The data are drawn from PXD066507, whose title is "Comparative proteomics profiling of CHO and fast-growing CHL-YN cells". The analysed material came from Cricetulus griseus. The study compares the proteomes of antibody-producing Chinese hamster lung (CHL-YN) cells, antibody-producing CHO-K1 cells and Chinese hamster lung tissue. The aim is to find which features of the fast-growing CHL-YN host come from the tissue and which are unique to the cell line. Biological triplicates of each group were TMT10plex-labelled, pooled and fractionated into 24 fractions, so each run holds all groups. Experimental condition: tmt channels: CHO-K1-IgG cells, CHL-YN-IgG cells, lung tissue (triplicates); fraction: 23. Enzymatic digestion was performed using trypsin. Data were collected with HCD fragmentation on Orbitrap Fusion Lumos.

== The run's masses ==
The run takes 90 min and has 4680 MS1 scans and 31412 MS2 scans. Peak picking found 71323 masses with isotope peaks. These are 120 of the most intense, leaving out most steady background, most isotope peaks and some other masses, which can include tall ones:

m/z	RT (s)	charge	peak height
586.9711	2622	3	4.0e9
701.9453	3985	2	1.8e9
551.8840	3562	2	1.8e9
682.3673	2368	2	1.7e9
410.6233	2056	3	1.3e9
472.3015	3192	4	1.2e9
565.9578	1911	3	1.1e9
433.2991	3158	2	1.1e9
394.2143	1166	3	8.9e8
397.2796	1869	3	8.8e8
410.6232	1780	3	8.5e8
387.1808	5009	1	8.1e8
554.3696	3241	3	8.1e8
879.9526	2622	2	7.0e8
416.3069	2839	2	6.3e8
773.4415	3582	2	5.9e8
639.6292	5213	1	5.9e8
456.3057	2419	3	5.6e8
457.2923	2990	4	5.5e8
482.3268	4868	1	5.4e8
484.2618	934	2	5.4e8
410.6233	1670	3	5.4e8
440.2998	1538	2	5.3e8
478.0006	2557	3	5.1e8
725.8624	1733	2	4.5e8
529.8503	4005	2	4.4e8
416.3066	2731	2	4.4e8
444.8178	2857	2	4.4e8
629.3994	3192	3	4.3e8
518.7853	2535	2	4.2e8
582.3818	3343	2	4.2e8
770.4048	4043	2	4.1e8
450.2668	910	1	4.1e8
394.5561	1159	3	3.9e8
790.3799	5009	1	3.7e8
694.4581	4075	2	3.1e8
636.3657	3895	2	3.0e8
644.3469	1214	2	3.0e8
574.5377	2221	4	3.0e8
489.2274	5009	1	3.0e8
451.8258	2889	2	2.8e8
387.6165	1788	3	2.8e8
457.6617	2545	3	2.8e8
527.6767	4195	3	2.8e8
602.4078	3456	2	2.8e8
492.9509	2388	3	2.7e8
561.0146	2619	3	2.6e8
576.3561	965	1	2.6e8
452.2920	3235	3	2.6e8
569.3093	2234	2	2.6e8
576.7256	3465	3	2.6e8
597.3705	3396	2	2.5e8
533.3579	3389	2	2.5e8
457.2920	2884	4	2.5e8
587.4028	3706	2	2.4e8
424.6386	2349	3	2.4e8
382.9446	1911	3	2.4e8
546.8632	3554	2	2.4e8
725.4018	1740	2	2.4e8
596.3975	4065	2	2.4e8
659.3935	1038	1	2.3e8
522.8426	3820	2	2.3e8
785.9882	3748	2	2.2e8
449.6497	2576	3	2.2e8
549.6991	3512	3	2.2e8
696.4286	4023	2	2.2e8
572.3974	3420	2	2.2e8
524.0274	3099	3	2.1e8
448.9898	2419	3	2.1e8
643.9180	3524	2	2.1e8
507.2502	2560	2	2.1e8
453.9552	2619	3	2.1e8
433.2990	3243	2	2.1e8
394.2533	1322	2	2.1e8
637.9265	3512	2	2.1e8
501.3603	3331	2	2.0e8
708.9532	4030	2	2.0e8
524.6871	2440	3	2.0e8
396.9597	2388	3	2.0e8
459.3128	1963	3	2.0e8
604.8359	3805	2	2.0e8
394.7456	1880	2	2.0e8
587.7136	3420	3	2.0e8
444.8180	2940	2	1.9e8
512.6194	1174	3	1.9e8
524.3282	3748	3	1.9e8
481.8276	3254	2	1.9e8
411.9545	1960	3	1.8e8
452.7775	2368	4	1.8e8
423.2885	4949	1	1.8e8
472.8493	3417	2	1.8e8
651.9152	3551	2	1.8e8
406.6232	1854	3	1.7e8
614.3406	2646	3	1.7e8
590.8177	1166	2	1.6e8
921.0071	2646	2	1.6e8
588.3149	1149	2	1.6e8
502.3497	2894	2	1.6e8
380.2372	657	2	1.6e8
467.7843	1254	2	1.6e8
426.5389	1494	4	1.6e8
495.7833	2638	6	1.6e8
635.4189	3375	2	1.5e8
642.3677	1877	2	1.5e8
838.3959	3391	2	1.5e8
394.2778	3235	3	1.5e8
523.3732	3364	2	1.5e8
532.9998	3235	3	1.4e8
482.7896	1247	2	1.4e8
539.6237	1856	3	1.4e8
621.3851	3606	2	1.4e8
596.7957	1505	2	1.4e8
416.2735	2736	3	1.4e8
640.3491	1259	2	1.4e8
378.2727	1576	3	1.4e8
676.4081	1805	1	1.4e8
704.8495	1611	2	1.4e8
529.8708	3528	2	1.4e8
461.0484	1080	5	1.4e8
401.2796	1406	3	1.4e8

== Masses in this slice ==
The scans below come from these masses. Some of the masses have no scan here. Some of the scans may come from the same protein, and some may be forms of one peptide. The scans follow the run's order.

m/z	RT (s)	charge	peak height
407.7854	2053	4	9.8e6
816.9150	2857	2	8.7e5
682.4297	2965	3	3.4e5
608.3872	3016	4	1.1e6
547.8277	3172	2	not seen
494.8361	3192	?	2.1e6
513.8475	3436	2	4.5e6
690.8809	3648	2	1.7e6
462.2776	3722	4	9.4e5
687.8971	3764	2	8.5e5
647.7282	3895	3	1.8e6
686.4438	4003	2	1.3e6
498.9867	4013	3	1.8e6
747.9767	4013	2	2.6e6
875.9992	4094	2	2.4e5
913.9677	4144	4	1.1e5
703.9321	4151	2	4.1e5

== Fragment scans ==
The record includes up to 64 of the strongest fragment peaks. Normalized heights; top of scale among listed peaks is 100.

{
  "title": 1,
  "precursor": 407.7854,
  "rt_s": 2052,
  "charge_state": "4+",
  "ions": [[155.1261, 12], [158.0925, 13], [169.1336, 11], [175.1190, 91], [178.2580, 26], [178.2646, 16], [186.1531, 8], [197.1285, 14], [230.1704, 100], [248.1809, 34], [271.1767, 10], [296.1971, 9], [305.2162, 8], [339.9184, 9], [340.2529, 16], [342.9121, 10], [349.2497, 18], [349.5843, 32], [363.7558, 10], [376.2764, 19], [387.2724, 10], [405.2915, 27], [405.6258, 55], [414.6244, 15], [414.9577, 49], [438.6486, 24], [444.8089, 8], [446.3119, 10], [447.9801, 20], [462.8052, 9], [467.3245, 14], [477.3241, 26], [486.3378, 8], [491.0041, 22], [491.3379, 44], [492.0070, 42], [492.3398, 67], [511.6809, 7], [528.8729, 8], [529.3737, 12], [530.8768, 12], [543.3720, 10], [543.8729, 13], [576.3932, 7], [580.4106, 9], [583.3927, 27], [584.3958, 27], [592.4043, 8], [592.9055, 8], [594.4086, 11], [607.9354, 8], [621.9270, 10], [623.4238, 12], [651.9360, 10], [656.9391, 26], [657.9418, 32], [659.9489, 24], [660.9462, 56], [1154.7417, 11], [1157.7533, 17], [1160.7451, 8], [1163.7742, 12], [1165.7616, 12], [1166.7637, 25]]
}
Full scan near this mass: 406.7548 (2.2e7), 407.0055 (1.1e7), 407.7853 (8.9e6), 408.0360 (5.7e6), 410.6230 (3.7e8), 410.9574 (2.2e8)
Fragment annotation: 175.12: y1 | 387.27: y3 | 486.34: y4 | 583.39: y5 | 349.25: b3³⁺ | 414.62: b5³⁺ | 158.09: y1-NH3 | 271.18: y2-NH3 | 230.17: cleaved tag
Hits:
1. (tmt)-TK(tmt)K(tmt)PVVIR, 70%
Protein: Isoleucine--tRNA ligase, mitochondrial (Iars2, A0A8C2MXZ6), if the peptide is right

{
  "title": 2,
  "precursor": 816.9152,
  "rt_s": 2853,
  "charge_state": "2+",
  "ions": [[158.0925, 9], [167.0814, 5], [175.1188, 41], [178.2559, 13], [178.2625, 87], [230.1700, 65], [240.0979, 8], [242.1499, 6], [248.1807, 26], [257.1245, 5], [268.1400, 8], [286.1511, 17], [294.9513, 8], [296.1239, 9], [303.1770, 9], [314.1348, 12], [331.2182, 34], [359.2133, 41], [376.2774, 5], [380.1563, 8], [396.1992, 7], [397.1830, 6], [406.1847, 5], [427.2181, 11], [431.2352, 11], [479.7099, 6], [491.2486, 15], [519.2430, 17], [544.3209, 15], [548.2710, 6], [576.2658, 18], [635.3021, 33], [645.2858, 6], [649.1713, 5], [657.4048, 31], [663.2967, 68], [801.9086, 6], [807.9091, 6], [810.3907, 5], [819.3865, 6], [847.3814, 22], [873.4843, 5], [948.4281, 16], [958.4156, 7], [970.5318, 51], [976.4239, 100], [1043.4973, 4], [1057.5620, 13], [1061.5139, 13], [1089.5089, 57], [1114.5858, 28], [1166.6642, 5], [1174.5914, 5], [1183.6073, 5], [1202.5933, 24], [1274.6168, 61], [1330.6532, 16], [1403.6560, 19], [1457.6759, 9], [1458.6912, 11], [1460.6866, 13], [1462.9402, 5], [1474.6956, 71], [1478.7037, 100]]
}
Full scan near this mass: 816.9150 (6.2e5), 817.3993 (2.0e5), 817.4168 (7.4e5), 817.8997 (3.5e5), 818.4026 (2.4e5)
Fragment annotation: 175.12: y1 | 303.18: y2 | 431.24: y3 | 544.32: y4 | 657.40: y5 | 873.48: y7 | 970.53: y8 | 1057.56: y9 | 1114.59: y10 | 1274.62: y11 | 359.21: b1 | 519.24: b2 | 576.27: b3 | 663.30: b4 | 847.38: b6 | 976.42: b7 | 1089.51: b8 | 1202.59: b9 | 1330.65: b10 | 158.09: y1-NH3 | 286.15: y2-NH3 | 645.29: b4-H2O | 958.42: b7-H2O | 331.22: a1 | 491.25: a2 | 548.27: a3 | 635.30: a4 | 819.39: a6 | 948.43: a7 | 1061.51: a8 | 1174.59: a9 | 807.91: prec-H2O²⁺ | 242.15: internal LQ | 257.12: internal QQ | 296.12: internal PSE-H2O | 314.13: internal PSE | 427.22: internal PSEL | 230.17: cleaved tag
Hits:
1. (tmt)-EC(cam)GSPSELLQQR, 99%
Protein: Multidrug resistance-associated protein 1 (Abcc1, A0A9J7EZT7)

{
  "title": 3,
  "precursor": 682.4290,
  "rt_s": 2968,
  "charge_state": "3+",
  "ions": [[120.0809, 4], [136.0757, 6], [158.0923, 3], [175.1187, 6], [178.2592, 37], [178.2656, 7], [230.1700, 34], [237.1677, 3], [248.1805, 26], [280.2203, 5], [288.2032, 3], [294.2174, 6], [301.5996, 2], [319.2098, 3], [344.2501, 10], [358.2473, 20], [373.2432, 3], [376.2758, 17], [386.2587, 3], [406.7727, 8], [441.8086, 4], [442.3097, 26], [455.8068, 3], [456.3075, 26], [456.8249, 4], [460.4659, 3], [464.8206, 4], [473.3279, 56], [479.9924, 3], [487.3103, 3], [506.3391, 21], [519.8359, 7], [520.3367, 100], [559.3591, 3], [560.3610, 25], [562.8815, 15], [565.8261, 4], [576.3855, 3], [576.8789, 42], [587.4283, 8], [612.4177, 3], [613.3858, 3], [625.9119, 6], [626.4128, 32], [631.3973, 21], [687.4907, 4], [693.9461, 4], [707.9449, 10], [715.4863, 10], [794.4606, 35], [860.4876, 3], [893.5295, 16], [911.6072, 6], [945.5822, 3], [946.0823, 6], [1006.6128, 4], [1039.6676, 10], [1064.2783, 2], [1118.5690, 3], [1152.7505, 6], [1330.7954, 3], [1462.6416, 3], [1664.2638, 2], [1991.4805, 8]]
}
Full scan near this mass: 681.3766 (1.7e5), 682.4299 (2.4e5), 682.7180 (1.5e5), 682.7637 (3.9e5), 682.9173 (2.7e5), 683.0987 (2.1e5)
Fragment annotation: 376.28: y1 | 473.33: y2 | 237.17: y2²⁺ | 560.36: y3 | 631.40: y4 | 794.46: y5 | 893.53: y6 | 1006.61: y7 | 1330.80: y10 | 587.43: b1 | 294.22: b1²⁺ | 715.49: b2 | 358.25: b2²⁺ | 406.77: b3²⁺ | 911.61: b4 | 456.31: b4²⁺ | 1039.67: b5 | 520.34: b5²⁺ | 1152.75: b6 | 576.88: b6²⁺ | 626.41: b7²⁺ | 707.94: b8²⁺ | 613.39: y4-H2O | 687.49: a2 | 136.08: imm Y | 230.17: cleaved tag
Hits:
1. (tmt)-K(tmt)QPVQIVYASPK(tmt), 99%
Protein: Multidrug resistance-associated protein 1 (Abcc1, A0A9J7EZT7)

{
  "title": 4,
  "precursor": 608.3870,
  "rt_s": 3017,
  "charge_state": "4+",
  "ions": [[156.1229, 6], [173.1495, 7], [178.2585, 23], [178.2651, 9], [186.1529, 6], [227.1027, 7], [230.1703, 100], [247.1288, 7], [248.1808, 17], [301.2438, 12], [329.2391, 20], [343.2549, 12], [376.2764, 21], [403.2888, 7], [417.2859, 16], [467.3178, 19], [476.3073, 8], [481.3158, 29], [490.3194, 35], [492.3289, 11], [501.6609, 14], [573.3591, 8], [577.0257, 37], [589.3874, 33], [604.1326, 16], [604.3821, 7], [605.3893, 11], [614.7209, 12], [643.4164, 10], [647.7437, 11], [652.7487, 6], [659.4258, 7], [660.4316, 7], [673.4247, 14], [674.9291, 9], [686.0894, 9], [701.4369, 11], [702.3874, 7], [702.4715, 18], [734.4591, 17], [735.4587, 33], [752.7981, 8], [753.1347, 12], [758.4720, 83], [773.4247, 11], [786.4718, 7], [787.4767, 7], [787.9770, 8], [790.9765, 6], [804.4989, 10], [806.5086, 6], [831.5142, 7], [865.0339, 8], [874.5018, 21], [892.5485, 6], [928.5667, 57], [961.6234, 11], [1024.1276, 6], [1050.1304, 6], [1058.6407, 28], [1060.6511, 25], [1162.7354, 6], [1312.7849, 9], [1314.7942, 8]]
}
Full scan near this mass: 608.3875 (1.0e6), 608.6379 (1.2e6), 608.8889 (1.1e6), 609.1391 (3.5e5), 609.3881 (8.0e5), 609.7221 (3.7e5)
Fragment annotation: 376.28: y1 | 490.32: y2 | 589.39: y3 | 702.47: y4 | 831.51: y5 | 928.57: y6 | 643.42: y7²⁺ | 735.46: y9²⁺ | 701.44: y12³⁺ | 329.24: b1 | 476.31: b2 | 417.29: b3²⁺ | 961.62: b4 | 481.32: b4²⁺ | 573.36: b6²⁺ | 501.66: b7³⁺ | 865.03: b9²⁺ | 577.03: b9³⁺ | 614.72: b10³⁺ | 647.74: b11³⁺ | 790.98: y10-NH3²⁺ | 301.24: a1 | 604.13: prec-NH3⁴⁺ | 227.10: internal PE | 230.17: cleaved tag | 604.38: prec-NH3⁴⁺ 13C
Hits:
1. (tmt)-VFK(tmt)QPSK(tmt)PEIVNK(tmt), 99%
Protein: CD166 antigen (Alcam, G3HRF8)

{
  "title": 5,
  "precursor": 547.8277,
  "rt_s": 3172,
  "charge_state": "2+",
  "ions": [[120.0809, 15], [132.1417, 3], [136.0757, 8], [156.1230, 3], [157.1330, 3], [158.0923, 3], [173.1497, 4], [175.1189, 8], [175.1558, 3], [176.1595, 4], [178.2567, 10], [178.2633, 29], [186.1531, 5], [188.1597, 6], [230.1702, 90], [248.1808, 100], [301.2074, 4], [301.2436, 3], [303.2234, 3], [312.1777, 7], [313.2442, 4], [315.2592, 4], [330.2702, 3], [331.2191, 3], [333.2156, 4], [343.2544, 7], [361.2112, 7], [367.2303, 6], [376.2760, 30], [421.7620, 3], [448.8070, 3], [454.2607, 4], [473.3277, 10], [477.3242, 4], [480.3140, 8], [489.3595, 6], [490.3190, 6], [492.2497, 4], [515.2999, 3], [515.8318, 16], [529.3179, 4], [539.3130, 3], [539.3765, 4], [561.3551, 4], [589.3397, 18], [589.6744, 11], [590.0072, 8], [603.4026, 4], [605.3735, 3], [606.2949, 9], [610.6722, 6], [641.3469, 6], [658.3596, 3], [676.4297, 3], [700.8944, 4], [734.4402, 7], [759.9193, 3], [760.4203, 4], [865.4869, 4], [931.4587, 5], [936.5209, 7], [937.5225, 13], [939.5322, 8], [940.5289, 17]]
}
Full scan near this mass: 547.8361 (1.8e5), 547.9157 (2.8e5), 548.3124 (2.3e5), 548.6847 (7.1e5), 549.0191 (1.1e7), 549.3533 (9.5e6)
Fragment annotation: none
Hits: unassigned

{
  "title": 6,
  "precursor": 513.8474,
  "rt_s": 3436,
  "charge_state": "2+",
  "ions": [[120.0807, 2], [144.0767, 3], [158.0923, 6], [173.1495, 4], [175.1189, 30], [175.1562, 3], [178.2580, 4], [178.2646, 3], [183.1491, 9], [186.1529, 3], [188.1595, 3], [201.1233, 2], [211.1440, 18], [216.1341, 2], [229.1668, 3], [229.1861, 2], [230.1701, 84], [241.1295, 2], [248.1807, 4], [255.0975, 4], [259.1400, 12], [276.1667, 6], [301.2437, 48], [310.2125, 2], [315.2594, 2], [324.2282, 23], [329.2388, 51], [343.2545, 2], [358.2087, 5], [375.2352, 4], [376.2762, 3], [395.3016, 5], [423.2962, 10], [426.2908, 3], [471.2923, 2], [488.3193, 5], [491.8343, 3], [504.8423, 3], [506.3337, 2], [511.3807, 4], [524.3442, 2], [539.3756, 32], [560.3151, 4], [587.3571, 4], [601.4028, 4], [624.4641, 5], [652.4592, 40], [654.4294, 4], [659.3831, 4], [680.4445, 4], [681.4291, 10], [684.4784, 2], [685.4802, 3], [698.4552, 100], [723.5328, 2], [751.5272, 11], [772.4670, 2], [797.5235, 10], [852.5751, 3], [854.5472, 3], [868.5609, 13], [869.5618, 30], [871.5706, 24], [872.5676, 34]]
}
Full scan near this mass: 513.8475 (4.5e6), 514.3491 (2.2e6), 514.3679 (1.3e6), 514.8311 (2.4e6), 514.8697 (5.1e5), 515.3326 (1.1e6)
Fragment annotation: 175.12: y1 | 276.17: y2 | 375.24: y3 | 488.32: y4 | 601.40: y5 | 698.46: y6 | 329.24: b1 | 426.29: b2 | 539.38: b3 | 652.46: b4 | 751.53: b5 | 852.58: b6 | 158.09: y1-NH3 | 259.14: y2-NH3 | 358.21: y3-NH3 | 471.29: y4-NH3 | 680.44: y6-H2O | 681.43: y6-NH3 | 301.24: a1 | 511.38: a3 | 624.46: a4 | 723.53: a5 | 504.84: prec-H2O²⁺ | 183.15: internal PL-CO | 201.12: internal VT | 211.14: internal PL | 324.23: internal PLL | 423.30: internal PLLV | 524.34: internal PLLVT | 230.17: cleaved tag
Hits:
1. (tmt)-VPLLVTR, 90%
Protein: a variant or close relative of Glutathione S-transferase omega (Gsto1, A0A9J7FQF3)

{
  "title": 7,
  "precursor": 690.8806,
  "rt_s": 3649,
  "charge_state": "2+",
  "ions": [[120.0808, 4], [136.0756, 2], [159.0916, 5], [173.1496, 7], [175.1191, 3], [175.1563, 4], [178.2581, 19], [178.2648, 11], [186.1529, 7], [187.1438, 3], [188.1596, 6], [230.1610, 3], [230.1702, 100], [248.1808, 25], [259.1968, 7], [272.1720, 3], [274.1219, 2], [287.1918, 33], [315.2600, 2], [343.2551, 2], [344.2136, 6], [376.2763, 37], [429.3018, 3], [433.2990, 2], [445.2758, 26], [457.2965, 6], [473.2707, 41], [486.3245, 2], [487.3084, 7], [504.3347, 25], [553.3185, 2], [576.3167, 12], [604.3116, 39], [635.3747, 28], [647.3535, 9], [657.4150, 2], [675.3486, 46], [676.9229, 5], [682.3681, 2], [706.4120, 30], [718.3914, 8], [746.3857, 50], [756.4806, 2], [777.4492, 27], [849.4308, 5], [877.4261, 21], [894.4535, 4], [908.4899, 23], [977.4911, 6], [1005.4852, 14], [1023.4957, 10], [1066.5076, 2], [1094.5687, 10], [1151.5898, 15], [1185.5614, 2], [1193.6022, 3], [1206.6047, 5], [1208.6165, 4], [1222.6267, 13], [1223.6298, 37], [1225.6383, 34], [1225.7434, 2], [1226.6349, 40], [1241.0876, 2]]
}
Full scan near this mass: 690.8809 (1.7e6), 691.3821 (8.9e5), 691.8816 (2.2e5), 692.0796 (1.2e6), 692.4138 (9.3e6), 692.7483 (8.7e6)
Fragment annotation: 376.28: y1 | 504.33: y2 | 635.37: y3 | 706.41: y4 | 777.45: y5 | 908.49: y6 | 1094.57: y7 | 287.19: b1 | 473.27: b2 | 604.31: b3 | 675.35: b4 | 746.39: b5 | 877.43: b6 | 1005.49: b7 | 486.32: y2-H2O | 487.31: y2-NH3 | 259.20: a1 | 445.28: a2 | 576.32: a3 | 647.35: a4 | 718.39: a5 | 849.43: a6 | 977.49: a7 | 682.37: prec-NH3²⁺ | 274.12: internal MAA | 159.09: imm W | 230.17: cleaved tag
Hits:
1. (tmt)-GWMAAMQK(tmt), 99%
Protein: Glutathione S-transferase omega (Gsto1, A0A9J7FQF3)

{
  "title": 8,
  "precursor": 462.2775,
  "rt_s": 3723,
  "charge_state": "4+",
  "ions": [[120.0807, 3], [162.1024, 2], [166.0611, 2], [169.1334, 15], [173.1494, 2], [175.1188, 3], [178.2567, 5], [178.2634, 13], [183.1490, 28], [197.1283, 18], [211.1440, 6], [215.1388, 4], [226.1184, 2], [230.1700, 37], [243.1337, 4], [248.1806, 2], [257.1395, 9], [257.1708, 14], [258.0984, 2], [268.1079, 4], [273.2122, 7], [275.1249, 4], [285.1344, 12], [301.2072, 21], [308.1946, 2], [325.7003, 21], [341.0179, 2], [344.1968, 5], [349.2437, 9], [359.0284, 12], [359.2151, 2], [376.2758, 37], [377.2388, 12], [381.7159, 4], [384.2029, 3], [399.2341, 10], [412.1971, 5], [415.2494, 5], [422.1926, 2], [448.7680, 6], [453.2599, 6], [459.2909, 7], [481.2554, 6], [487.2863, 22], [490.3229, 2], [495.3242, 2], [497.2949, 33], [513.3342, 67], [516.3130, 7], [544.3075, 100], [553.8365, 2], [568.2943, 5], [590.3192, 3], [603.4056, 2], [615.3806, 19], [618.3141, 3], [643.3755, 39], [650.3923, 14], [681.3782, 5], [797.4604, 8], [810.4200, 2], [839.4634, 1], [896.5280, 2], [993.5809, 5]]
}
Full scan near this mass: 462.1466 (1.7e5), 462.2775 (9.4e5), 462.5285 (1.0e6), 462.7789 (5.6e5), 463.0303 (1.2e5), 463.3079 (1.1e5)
Fragment annotation: 376.28: y1 | 513.33: y2 | 257.17: y2²⁺ | 650.39: y3 | 325.70: y3²⁺ | 797.46: y4 | 399.23: y4²⁺ | 896.53: y5 | 448.77: y5²⁺ | 993.58: y6 | 497.29: y6²⁺ | 553.84: y7²⁺ | 301.21: b1 | 487.29: b2 | 544.31: b3 | 643.38: b4 | 495.32: y2-H2O | 273.21: a1 | 459.29: a2 | 516.31: a3 | 615.38: a4 | 169.13: internal VP-CO | 183.15: internal PI-CO | 197.13: internal VP | 211.14: internal PI | 257.14: internal FH-CO | 275.12: internal HH | 285.13: internal FH | 308.19: internal PIP | 344.20: internal PVF | 384.20: internal VFH | 422.19: internal FHH | 481.26: internal PVFH | 618.31: internal PVFHH | 120.08: imm F | 230.17: cleaved tag
Hits:
1. (tmt)-AWGVPIPVFHHK(tmt), 99%
Protein: Isoleucine--tRNA ligase, mitochondrial (Iars2, A0A8C2MXZ6)

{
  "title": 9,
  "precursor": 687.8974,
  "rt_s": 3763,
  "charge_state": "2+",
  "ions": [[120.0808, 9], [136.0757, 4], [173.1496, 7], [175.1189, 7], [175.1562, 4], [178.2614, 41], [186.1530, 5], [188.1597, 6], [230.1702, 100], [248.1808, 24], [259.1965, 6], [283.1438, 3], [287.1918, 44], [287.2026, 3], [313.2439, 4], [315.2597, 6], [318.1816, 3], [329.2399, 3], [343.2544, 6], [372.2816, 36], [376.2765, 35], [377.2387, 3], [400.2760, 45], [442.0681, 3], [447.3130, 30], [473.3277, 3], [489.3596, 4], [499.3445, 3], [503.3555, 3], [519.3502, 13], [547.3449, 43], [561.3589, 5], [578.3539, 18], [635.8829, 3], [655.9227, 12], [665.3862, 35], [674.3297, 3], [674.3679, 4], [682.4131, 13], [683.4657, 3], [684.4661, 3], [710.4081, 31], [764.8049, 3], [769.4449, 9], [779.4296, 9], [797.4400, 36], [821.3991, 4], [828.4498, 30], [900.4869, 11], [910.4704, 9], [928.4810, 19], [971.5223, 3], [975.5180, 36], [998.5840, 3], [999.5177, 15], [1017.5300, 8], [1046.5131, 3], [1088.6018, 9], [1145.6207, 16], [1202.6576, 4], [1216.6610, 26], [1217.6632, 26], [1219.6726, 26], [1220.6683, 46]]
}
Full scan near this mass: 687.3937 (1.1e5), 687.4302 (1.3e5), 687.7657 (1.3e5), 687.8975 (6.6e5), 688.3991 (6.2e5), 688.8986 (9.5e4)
Fragment annotation: 376.28: y1 | 447.31: y2 | 578.35: y3 | 665.39: y4 | 828.45: y5 | 975.52: y6 | 1088.60: y7 | 287.19: b1 | 400.28: b2 | 547.34: b3 | 710.41: b4 | 797.44: b5 | 928.48: b6 | 999.52: b7 | 779.43: b5-H2O | 910.47: b6-H2O | 259.20: a1 | 372.28: a2 | 519.35: a3 | 682.41: a4 | 769.44: a5 | 900.49: a6 | 971.52: a7 | 120.08: imm F | 136.08: imm Y | 230.17: cleaved tag
Hits:
1. (tmt)-GIFYSMAK(tmt), 99%
Protein: Multidrug resistance-associated protein 1 (Abcc1, A0A9J7EZT7)

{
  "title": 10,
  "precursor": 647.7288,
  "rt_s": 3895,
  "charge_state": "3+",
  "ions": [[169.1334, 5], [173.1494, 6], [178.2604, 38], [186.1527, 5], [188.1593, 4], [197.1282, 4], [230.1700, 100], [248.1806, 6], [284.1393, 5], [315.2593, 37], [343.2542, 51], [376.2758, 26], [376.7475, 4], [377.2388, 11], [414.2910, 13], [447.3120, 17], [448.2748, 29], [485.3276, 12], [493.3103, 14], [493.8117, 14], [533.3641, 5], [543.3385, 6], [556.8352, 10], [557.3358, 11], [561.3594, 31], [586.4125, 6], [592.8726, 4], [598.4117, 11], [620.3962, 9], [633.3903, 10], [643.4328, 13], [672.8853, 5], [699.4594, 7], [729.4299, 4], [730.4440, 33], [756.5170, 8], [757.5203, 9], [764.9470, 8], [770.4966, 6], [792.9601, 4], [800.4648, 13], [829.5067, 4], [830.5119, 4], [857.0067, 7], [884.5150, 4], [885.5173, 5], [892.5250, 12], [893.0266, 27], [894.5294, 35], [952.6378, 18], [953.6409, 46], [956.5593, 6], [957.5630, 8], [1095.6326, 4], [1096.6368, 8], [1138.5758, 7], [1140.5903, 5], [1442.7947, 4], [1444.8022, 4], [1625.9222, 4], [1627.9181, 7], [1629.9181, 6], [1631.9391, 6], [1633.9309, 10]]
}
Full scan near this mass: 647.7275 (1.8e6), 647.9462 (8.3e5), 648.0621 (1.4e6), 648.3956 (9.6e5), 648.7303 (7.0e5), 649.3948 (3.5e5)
Fragment annotation: 376.28: y1 | 447.31: y2 | 633.39: y3 | 730.44: y4 | 829.51: y5 | 493.31: y6²⁺ | 343.25: b1 | 414.29: b2 | 485.33: b3 | 598.41: b4 | 699.46: b5 | 770.50: b6 | 956.56: b8 | 556.84: b9²⁺ | 1095.63: b9-NH3 | 315.26: a1 | 230.17: cleaved tag | 493.81: y6²⁺ 13C | 557.34: b9²⁺ 13C | 830.51: y5 13C
Hits:
1. (tmt)-LAALTAADRVPWAK(tmt), 99%
Protein: Carnitine O-palmitoyltransferase 1, liver isoform (Cpt1a, A0A8C2QKQ4)

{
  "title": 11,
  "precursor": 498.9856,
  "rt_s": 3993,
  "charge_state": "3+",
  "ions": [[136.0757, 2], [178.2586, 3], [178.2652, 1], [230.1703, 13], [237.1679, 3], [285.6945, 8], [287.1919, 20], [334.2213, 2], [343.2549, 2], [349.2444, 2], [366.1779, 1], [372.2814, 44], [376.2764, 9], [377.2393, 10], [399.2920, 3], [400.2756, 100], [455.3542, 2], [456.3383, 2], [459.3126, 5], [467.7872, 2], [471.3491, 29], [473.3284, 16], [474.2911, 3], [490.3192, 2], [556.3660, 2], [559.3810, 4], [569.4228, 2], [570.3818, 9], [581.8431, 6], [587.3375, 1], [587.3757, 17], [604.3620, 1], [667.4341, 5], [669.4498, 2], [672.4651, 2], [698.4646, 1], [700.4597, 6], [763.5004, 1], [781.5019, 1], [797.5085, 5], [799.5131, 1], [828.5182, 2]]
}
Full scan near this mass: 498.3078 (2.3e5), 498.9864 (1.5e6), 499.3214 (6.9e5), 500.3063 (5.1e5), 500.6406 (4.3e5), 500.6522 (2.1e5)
Fragment annotation: 376.28: y1 | 473.33: y2 | 237.17: y2²⁺ | 570.38: y3 | 285.69: y3²⁺ | 667.43: y4 | 334.22: y4²⁺ | 377.24: b1 | 474.29: b2 | 587.38: b3 | 700.46: b4 | 828.52: b5 | 349.24: a1 | 559.38: a3 | 672.47: a4 | 230.17: cleaved tag
Hits:
1. (tmt)-FPLLQPPPK(tmt), 99%
Protein: Isoleucine--tRNA ligase, mitochondrial (Iars2, A0A8C2MXZ6)

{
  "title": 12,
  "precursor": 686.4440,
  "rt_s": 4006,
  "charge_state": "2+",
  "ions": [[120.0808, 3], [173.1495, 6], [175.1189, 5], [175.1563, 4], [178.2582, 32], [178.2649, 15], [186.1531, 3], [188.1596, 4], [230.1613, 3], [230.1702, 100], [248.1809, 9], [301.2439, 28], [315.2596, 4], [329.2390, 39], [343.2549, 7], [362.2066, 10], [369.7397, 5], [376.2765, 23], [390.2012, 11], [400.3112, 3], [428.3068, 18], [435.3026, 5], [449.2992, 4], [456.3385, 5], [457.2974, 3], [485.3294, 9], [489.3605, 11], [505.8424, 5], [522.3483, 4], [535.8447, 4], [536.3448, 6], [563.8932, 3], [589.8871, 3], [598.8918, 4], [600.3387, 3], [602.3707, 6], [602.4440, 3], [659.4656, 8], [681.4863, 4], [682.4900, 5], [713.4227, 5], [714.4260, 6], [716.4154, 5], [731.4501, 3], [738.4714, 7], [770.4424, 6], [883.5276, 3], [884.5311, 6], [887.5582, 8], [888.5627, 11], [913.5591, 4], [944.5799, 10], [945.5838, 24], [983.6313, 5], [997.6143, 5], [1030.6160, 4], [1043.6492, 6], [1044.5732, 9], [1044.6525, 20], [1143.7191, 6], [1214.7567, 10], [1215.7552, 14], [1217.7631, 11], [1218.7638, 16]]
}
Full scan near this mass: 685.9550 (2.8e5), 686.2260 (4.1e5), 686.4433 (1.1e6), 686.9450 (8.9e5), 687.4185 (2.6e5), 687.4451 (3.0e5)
Fragment annotation: 376.28: y1 | 489.36: y2 | 602.44: y3 | 659.47: y4 | 887.56: y6 | 944.58: y7 | 1043.65: y8 | 329.24: b1 | 428.31: b2 | 485.33: b3 | 713.42: b5 | 770.44: b6 | 883.53: b7 | 301.24: a1 | 400.31: a2 | 230.17: cleaved tag
Hits:
1. (tmt)-VVGPMGLLK(tmt), 99%
Protein: Multidrug resistance-associated protein 1 (Abcc1, A0A9J7EZT7)

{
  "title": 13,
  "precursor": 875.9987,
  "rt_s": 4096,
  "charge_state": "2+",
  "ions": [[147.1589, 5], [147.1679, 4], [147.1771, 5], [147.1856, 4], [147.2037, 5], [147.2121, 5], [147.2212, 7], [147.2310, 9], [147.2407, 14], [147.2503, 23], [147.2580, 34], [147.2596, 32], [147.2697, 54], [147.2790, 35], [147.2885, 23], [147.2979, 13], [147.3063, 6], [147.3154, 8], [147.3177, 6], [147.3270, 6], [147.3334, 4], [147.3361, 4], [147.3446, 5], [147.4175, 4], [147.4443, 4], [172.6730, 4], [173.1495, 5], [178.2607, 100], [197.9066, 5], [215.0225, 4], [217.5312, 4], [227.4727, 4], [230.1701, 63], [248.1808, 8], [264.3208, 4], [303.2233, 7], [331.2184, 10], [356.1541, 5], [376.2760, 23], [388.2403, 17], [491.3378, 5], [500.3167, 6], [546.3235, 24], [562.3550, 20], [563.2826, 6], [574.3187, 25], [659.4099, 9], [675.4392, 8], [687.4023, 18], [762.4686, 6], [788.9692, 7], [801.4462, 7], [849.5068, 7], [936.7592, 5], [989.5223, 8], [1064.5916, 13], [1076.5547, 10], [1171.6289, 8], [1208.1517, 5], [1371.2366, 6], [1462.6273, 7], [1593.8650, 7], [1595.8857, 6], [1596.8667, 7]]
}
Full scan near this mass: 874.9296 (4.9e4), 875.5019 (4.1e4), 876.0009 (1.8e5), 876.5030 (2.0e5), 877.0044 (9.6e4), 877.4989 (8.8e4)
Fragment annotation: 376.28: y1 | 562.36: y2 | 675.44: y3 | 762.47: y4 | 849.51: y5 | 1064.59: y7 | 331.22: b1 | 388.24: b2 | 574.32: b3 | 687.40: b4 | 801.45: b5 | 989.52: b7 | 1076.55: b8 | 1171.63: b9-H2O | 303.22: a1 | 546.32: a3 | 659.41: a4 | 230.17: cleaved tag
Hits:
1. (tmt)-TGWINTSSIWK(tmt), 99%
Protein: Isoleucine--tRNA ligase, mitochondrial (Iars2, A0A8C2MXZ6)

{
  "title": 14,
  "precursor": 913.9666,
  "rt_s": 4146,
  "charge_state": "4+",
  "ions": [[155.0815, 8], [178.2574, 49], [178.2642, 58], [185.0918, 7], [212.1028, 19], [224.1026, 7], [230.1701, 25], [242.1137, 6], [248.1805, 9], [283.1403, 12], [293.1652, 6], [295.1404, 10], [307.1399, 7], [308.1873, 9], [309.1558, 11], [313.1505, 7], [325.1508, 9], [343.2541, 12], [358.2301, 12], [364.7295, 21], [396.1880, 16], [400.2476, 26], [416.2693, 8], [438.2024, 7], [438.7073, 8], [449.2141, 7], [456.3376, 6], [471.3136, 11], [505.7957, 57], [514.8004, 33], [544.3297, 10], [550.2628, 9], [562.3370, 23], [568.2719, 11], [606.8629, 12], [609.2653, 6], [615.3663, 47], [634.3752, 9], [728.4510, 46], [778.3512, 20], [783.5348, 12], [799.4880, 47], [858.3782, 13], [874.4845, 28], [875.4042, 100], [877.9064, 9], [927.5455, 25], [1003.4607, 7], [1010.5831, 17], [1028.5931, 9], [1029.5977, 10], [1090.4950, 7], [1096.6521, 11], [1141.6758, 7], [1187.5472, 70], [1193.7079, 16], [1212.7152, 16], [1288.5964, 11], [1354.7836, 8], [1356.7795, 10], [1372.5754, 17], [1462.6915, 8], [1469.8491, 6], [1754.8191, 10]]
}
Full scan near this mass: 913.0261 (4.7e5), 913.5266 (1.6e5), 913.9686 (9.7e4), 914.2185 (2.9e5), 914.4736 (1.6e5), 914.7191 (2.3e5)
Fragment annotation: 778.35: y7 | 875.40: y8 | 438.20: y8²⁺ | 1003.46: y9 | 1090.50: y10 | 1187.55: y11 | 1288.60: y12 | 1754.82: y18 | 877.91: y18²⁺ | 416.27: b2 | 544.33: b4 | 615.37: b5 | 728.45: b6 | 799.49: b7 | 927.55: b8 | 1028.59: b9 | 1141.68: b10 | 1212.72: b11 | 1354.78: b13 | 858.38: y8-NH3 | 1010.58: b9-H2O | 155.08: internal PG | 185.09: internal PS | 212.10: internal GPG | 224.10: internal PGS-H2O | 242.11: internal PGS | 295.14: internal PSQ-H2O | 309.16: internal PGPG | 313.15: internal PSQ | 396.19: internal PGPGS | 230.17: cleaved tag | 1029.60: b9 13C
Hits:
1. (tmt)-SVAGALAQTLAAATTPGSTPGPGSATPSQPPATC(cam)SSR, 90%
Protein: TSC22 domain family protein 2 isoform X2 (Tsc22d2, A0A8C2MD09)

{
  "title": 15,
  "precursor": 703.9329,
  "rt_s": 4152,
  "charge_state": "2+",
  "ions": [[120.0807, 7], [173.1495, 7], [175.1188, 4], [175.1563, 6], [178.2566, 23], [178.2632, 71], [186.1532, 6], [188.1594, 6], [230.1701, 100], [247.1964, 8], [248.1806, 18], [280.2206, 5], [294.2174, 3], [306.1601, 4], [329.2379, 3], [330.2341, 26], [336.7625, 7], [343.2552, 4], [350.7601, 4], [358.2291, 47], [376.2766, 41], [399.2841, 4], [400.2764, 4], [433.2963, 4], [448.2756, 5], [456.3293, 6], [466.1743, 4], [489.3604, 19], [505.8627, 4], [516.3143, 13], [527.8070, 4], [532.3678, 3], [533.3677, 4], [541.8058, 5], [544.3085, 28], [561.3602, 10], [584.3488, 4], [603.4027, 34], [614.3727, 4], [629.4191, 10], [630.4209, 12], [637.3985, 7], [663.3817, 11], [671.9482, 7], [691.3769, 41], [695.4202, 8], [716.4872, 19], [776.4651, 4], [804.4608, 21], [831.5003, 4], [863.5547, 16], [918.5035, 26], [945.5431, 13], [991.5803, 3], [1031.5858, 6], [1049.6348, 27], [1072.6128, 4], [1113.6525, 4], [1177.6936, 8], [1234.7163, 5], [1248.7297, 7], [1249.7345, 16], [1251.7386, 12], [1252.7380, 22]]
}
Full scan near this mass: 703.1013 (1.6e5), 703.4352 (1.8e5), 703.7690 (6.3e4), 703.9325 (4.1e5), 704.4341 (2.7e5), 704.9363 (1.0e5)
Fragment annotation: 376.28: y1 | 489.36: y2 | 603.40: y3 | 716.49: y4 | 863.55: y5 | 1049.63: y6 | 358.23: b1 | 544.31: b2 | 691.38: b3 | 804.46: b4 | 918.50: b5 | 1031.59: b6 | 330.23: a1 | 516.31: a2 | 663.38: a3 | 776.47: a4 | 695.42: prec-NH3²⁺ | 120.08: imm F | 230.17: cleaved tag
Hits:
1. (tmt)-QWFINIK(tmt), 99%
Protein: Isoleucine--tRNA ligase, mitochondrial (Iars2, A0A8C2MXZ6)

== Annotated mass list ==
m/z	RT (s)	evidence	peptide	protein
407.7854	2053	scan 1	(tmt)-TK(tmt)K(tmt)PVVIR (uncertain)	Iars2, if the peptide is right
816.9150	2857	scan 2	(tmt)-EC(cam)GSPSELLQQR	Abcc1
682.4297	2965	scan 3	(tmt)-K(tmt)QPVQIVYASPK(tmt)	Abcc1
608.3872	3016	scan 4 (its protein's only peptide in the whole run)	(tmt)-VFK(tmt)QPSK(tmt)PEIVNK(tmt)	Alcam (rests on one peptide)
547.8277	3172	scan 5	unknown	-
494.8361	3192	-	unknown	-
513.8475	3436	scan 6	(tmt)-VPLLVTR	a variant or close relative of Gsto1
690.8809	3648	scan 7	(tmt)-GWMAAMQK(tmt)	Gsto1
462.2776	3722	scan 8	(tmt)-AWGVPIPVFHHK(tmt)	Iars2
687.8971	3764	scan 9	(tmt)-GIFYSMAK(tmt)	Abcc1
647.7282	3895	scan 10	(tmt)-LAALTAADRVPWAK(tmt)	Cpt1a
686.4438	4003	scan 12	(tmt)-VVGPMGLLK(tmt)	Abcc1
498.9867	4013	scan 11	(tmt)-FPLLQPPPK(tmt)	Iars2
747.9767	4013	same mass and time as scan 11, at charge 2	(tmt)-FPLLQPPPK(tmt)	Iars2
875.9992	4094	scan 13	(tmt)-TGWINTSSIWK(tmt)	Iars2
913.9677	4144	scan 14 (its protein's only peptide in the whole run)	(tmt)-SVAGALAQTLAAATTPGSTPGPGSATPSQPPATC(cam)SSR	Tsc22d2 (rests on one peptide)
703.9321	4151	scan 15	(tmt)-QWFINIK(tmt)	Iars2

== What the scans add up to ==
- Scans 2, 3, 9 and 12: 4 peptides of Multidrug resistance-associated protein 1 (Abcc1, A0A9J7EZT7). These scans cover residues 297-308, 838-846 and 1530-1549 of its 1554 residues.
- Scans 6 and 7: 2 peptides of Glutathione S-transferase omega (Gsto1, A0A9J7FQF3) or of its close relatives.
- Scans 8, 11, 13 and 15: 4 peptides of Isoleucine--tRNA ligase, mitochondrial (Iars2, A0A8C2MXZ6). These scans cover residues 273-281, 480-486, 527-538 and 861-871 of its 1012 residues. Scan 1 may belong here too.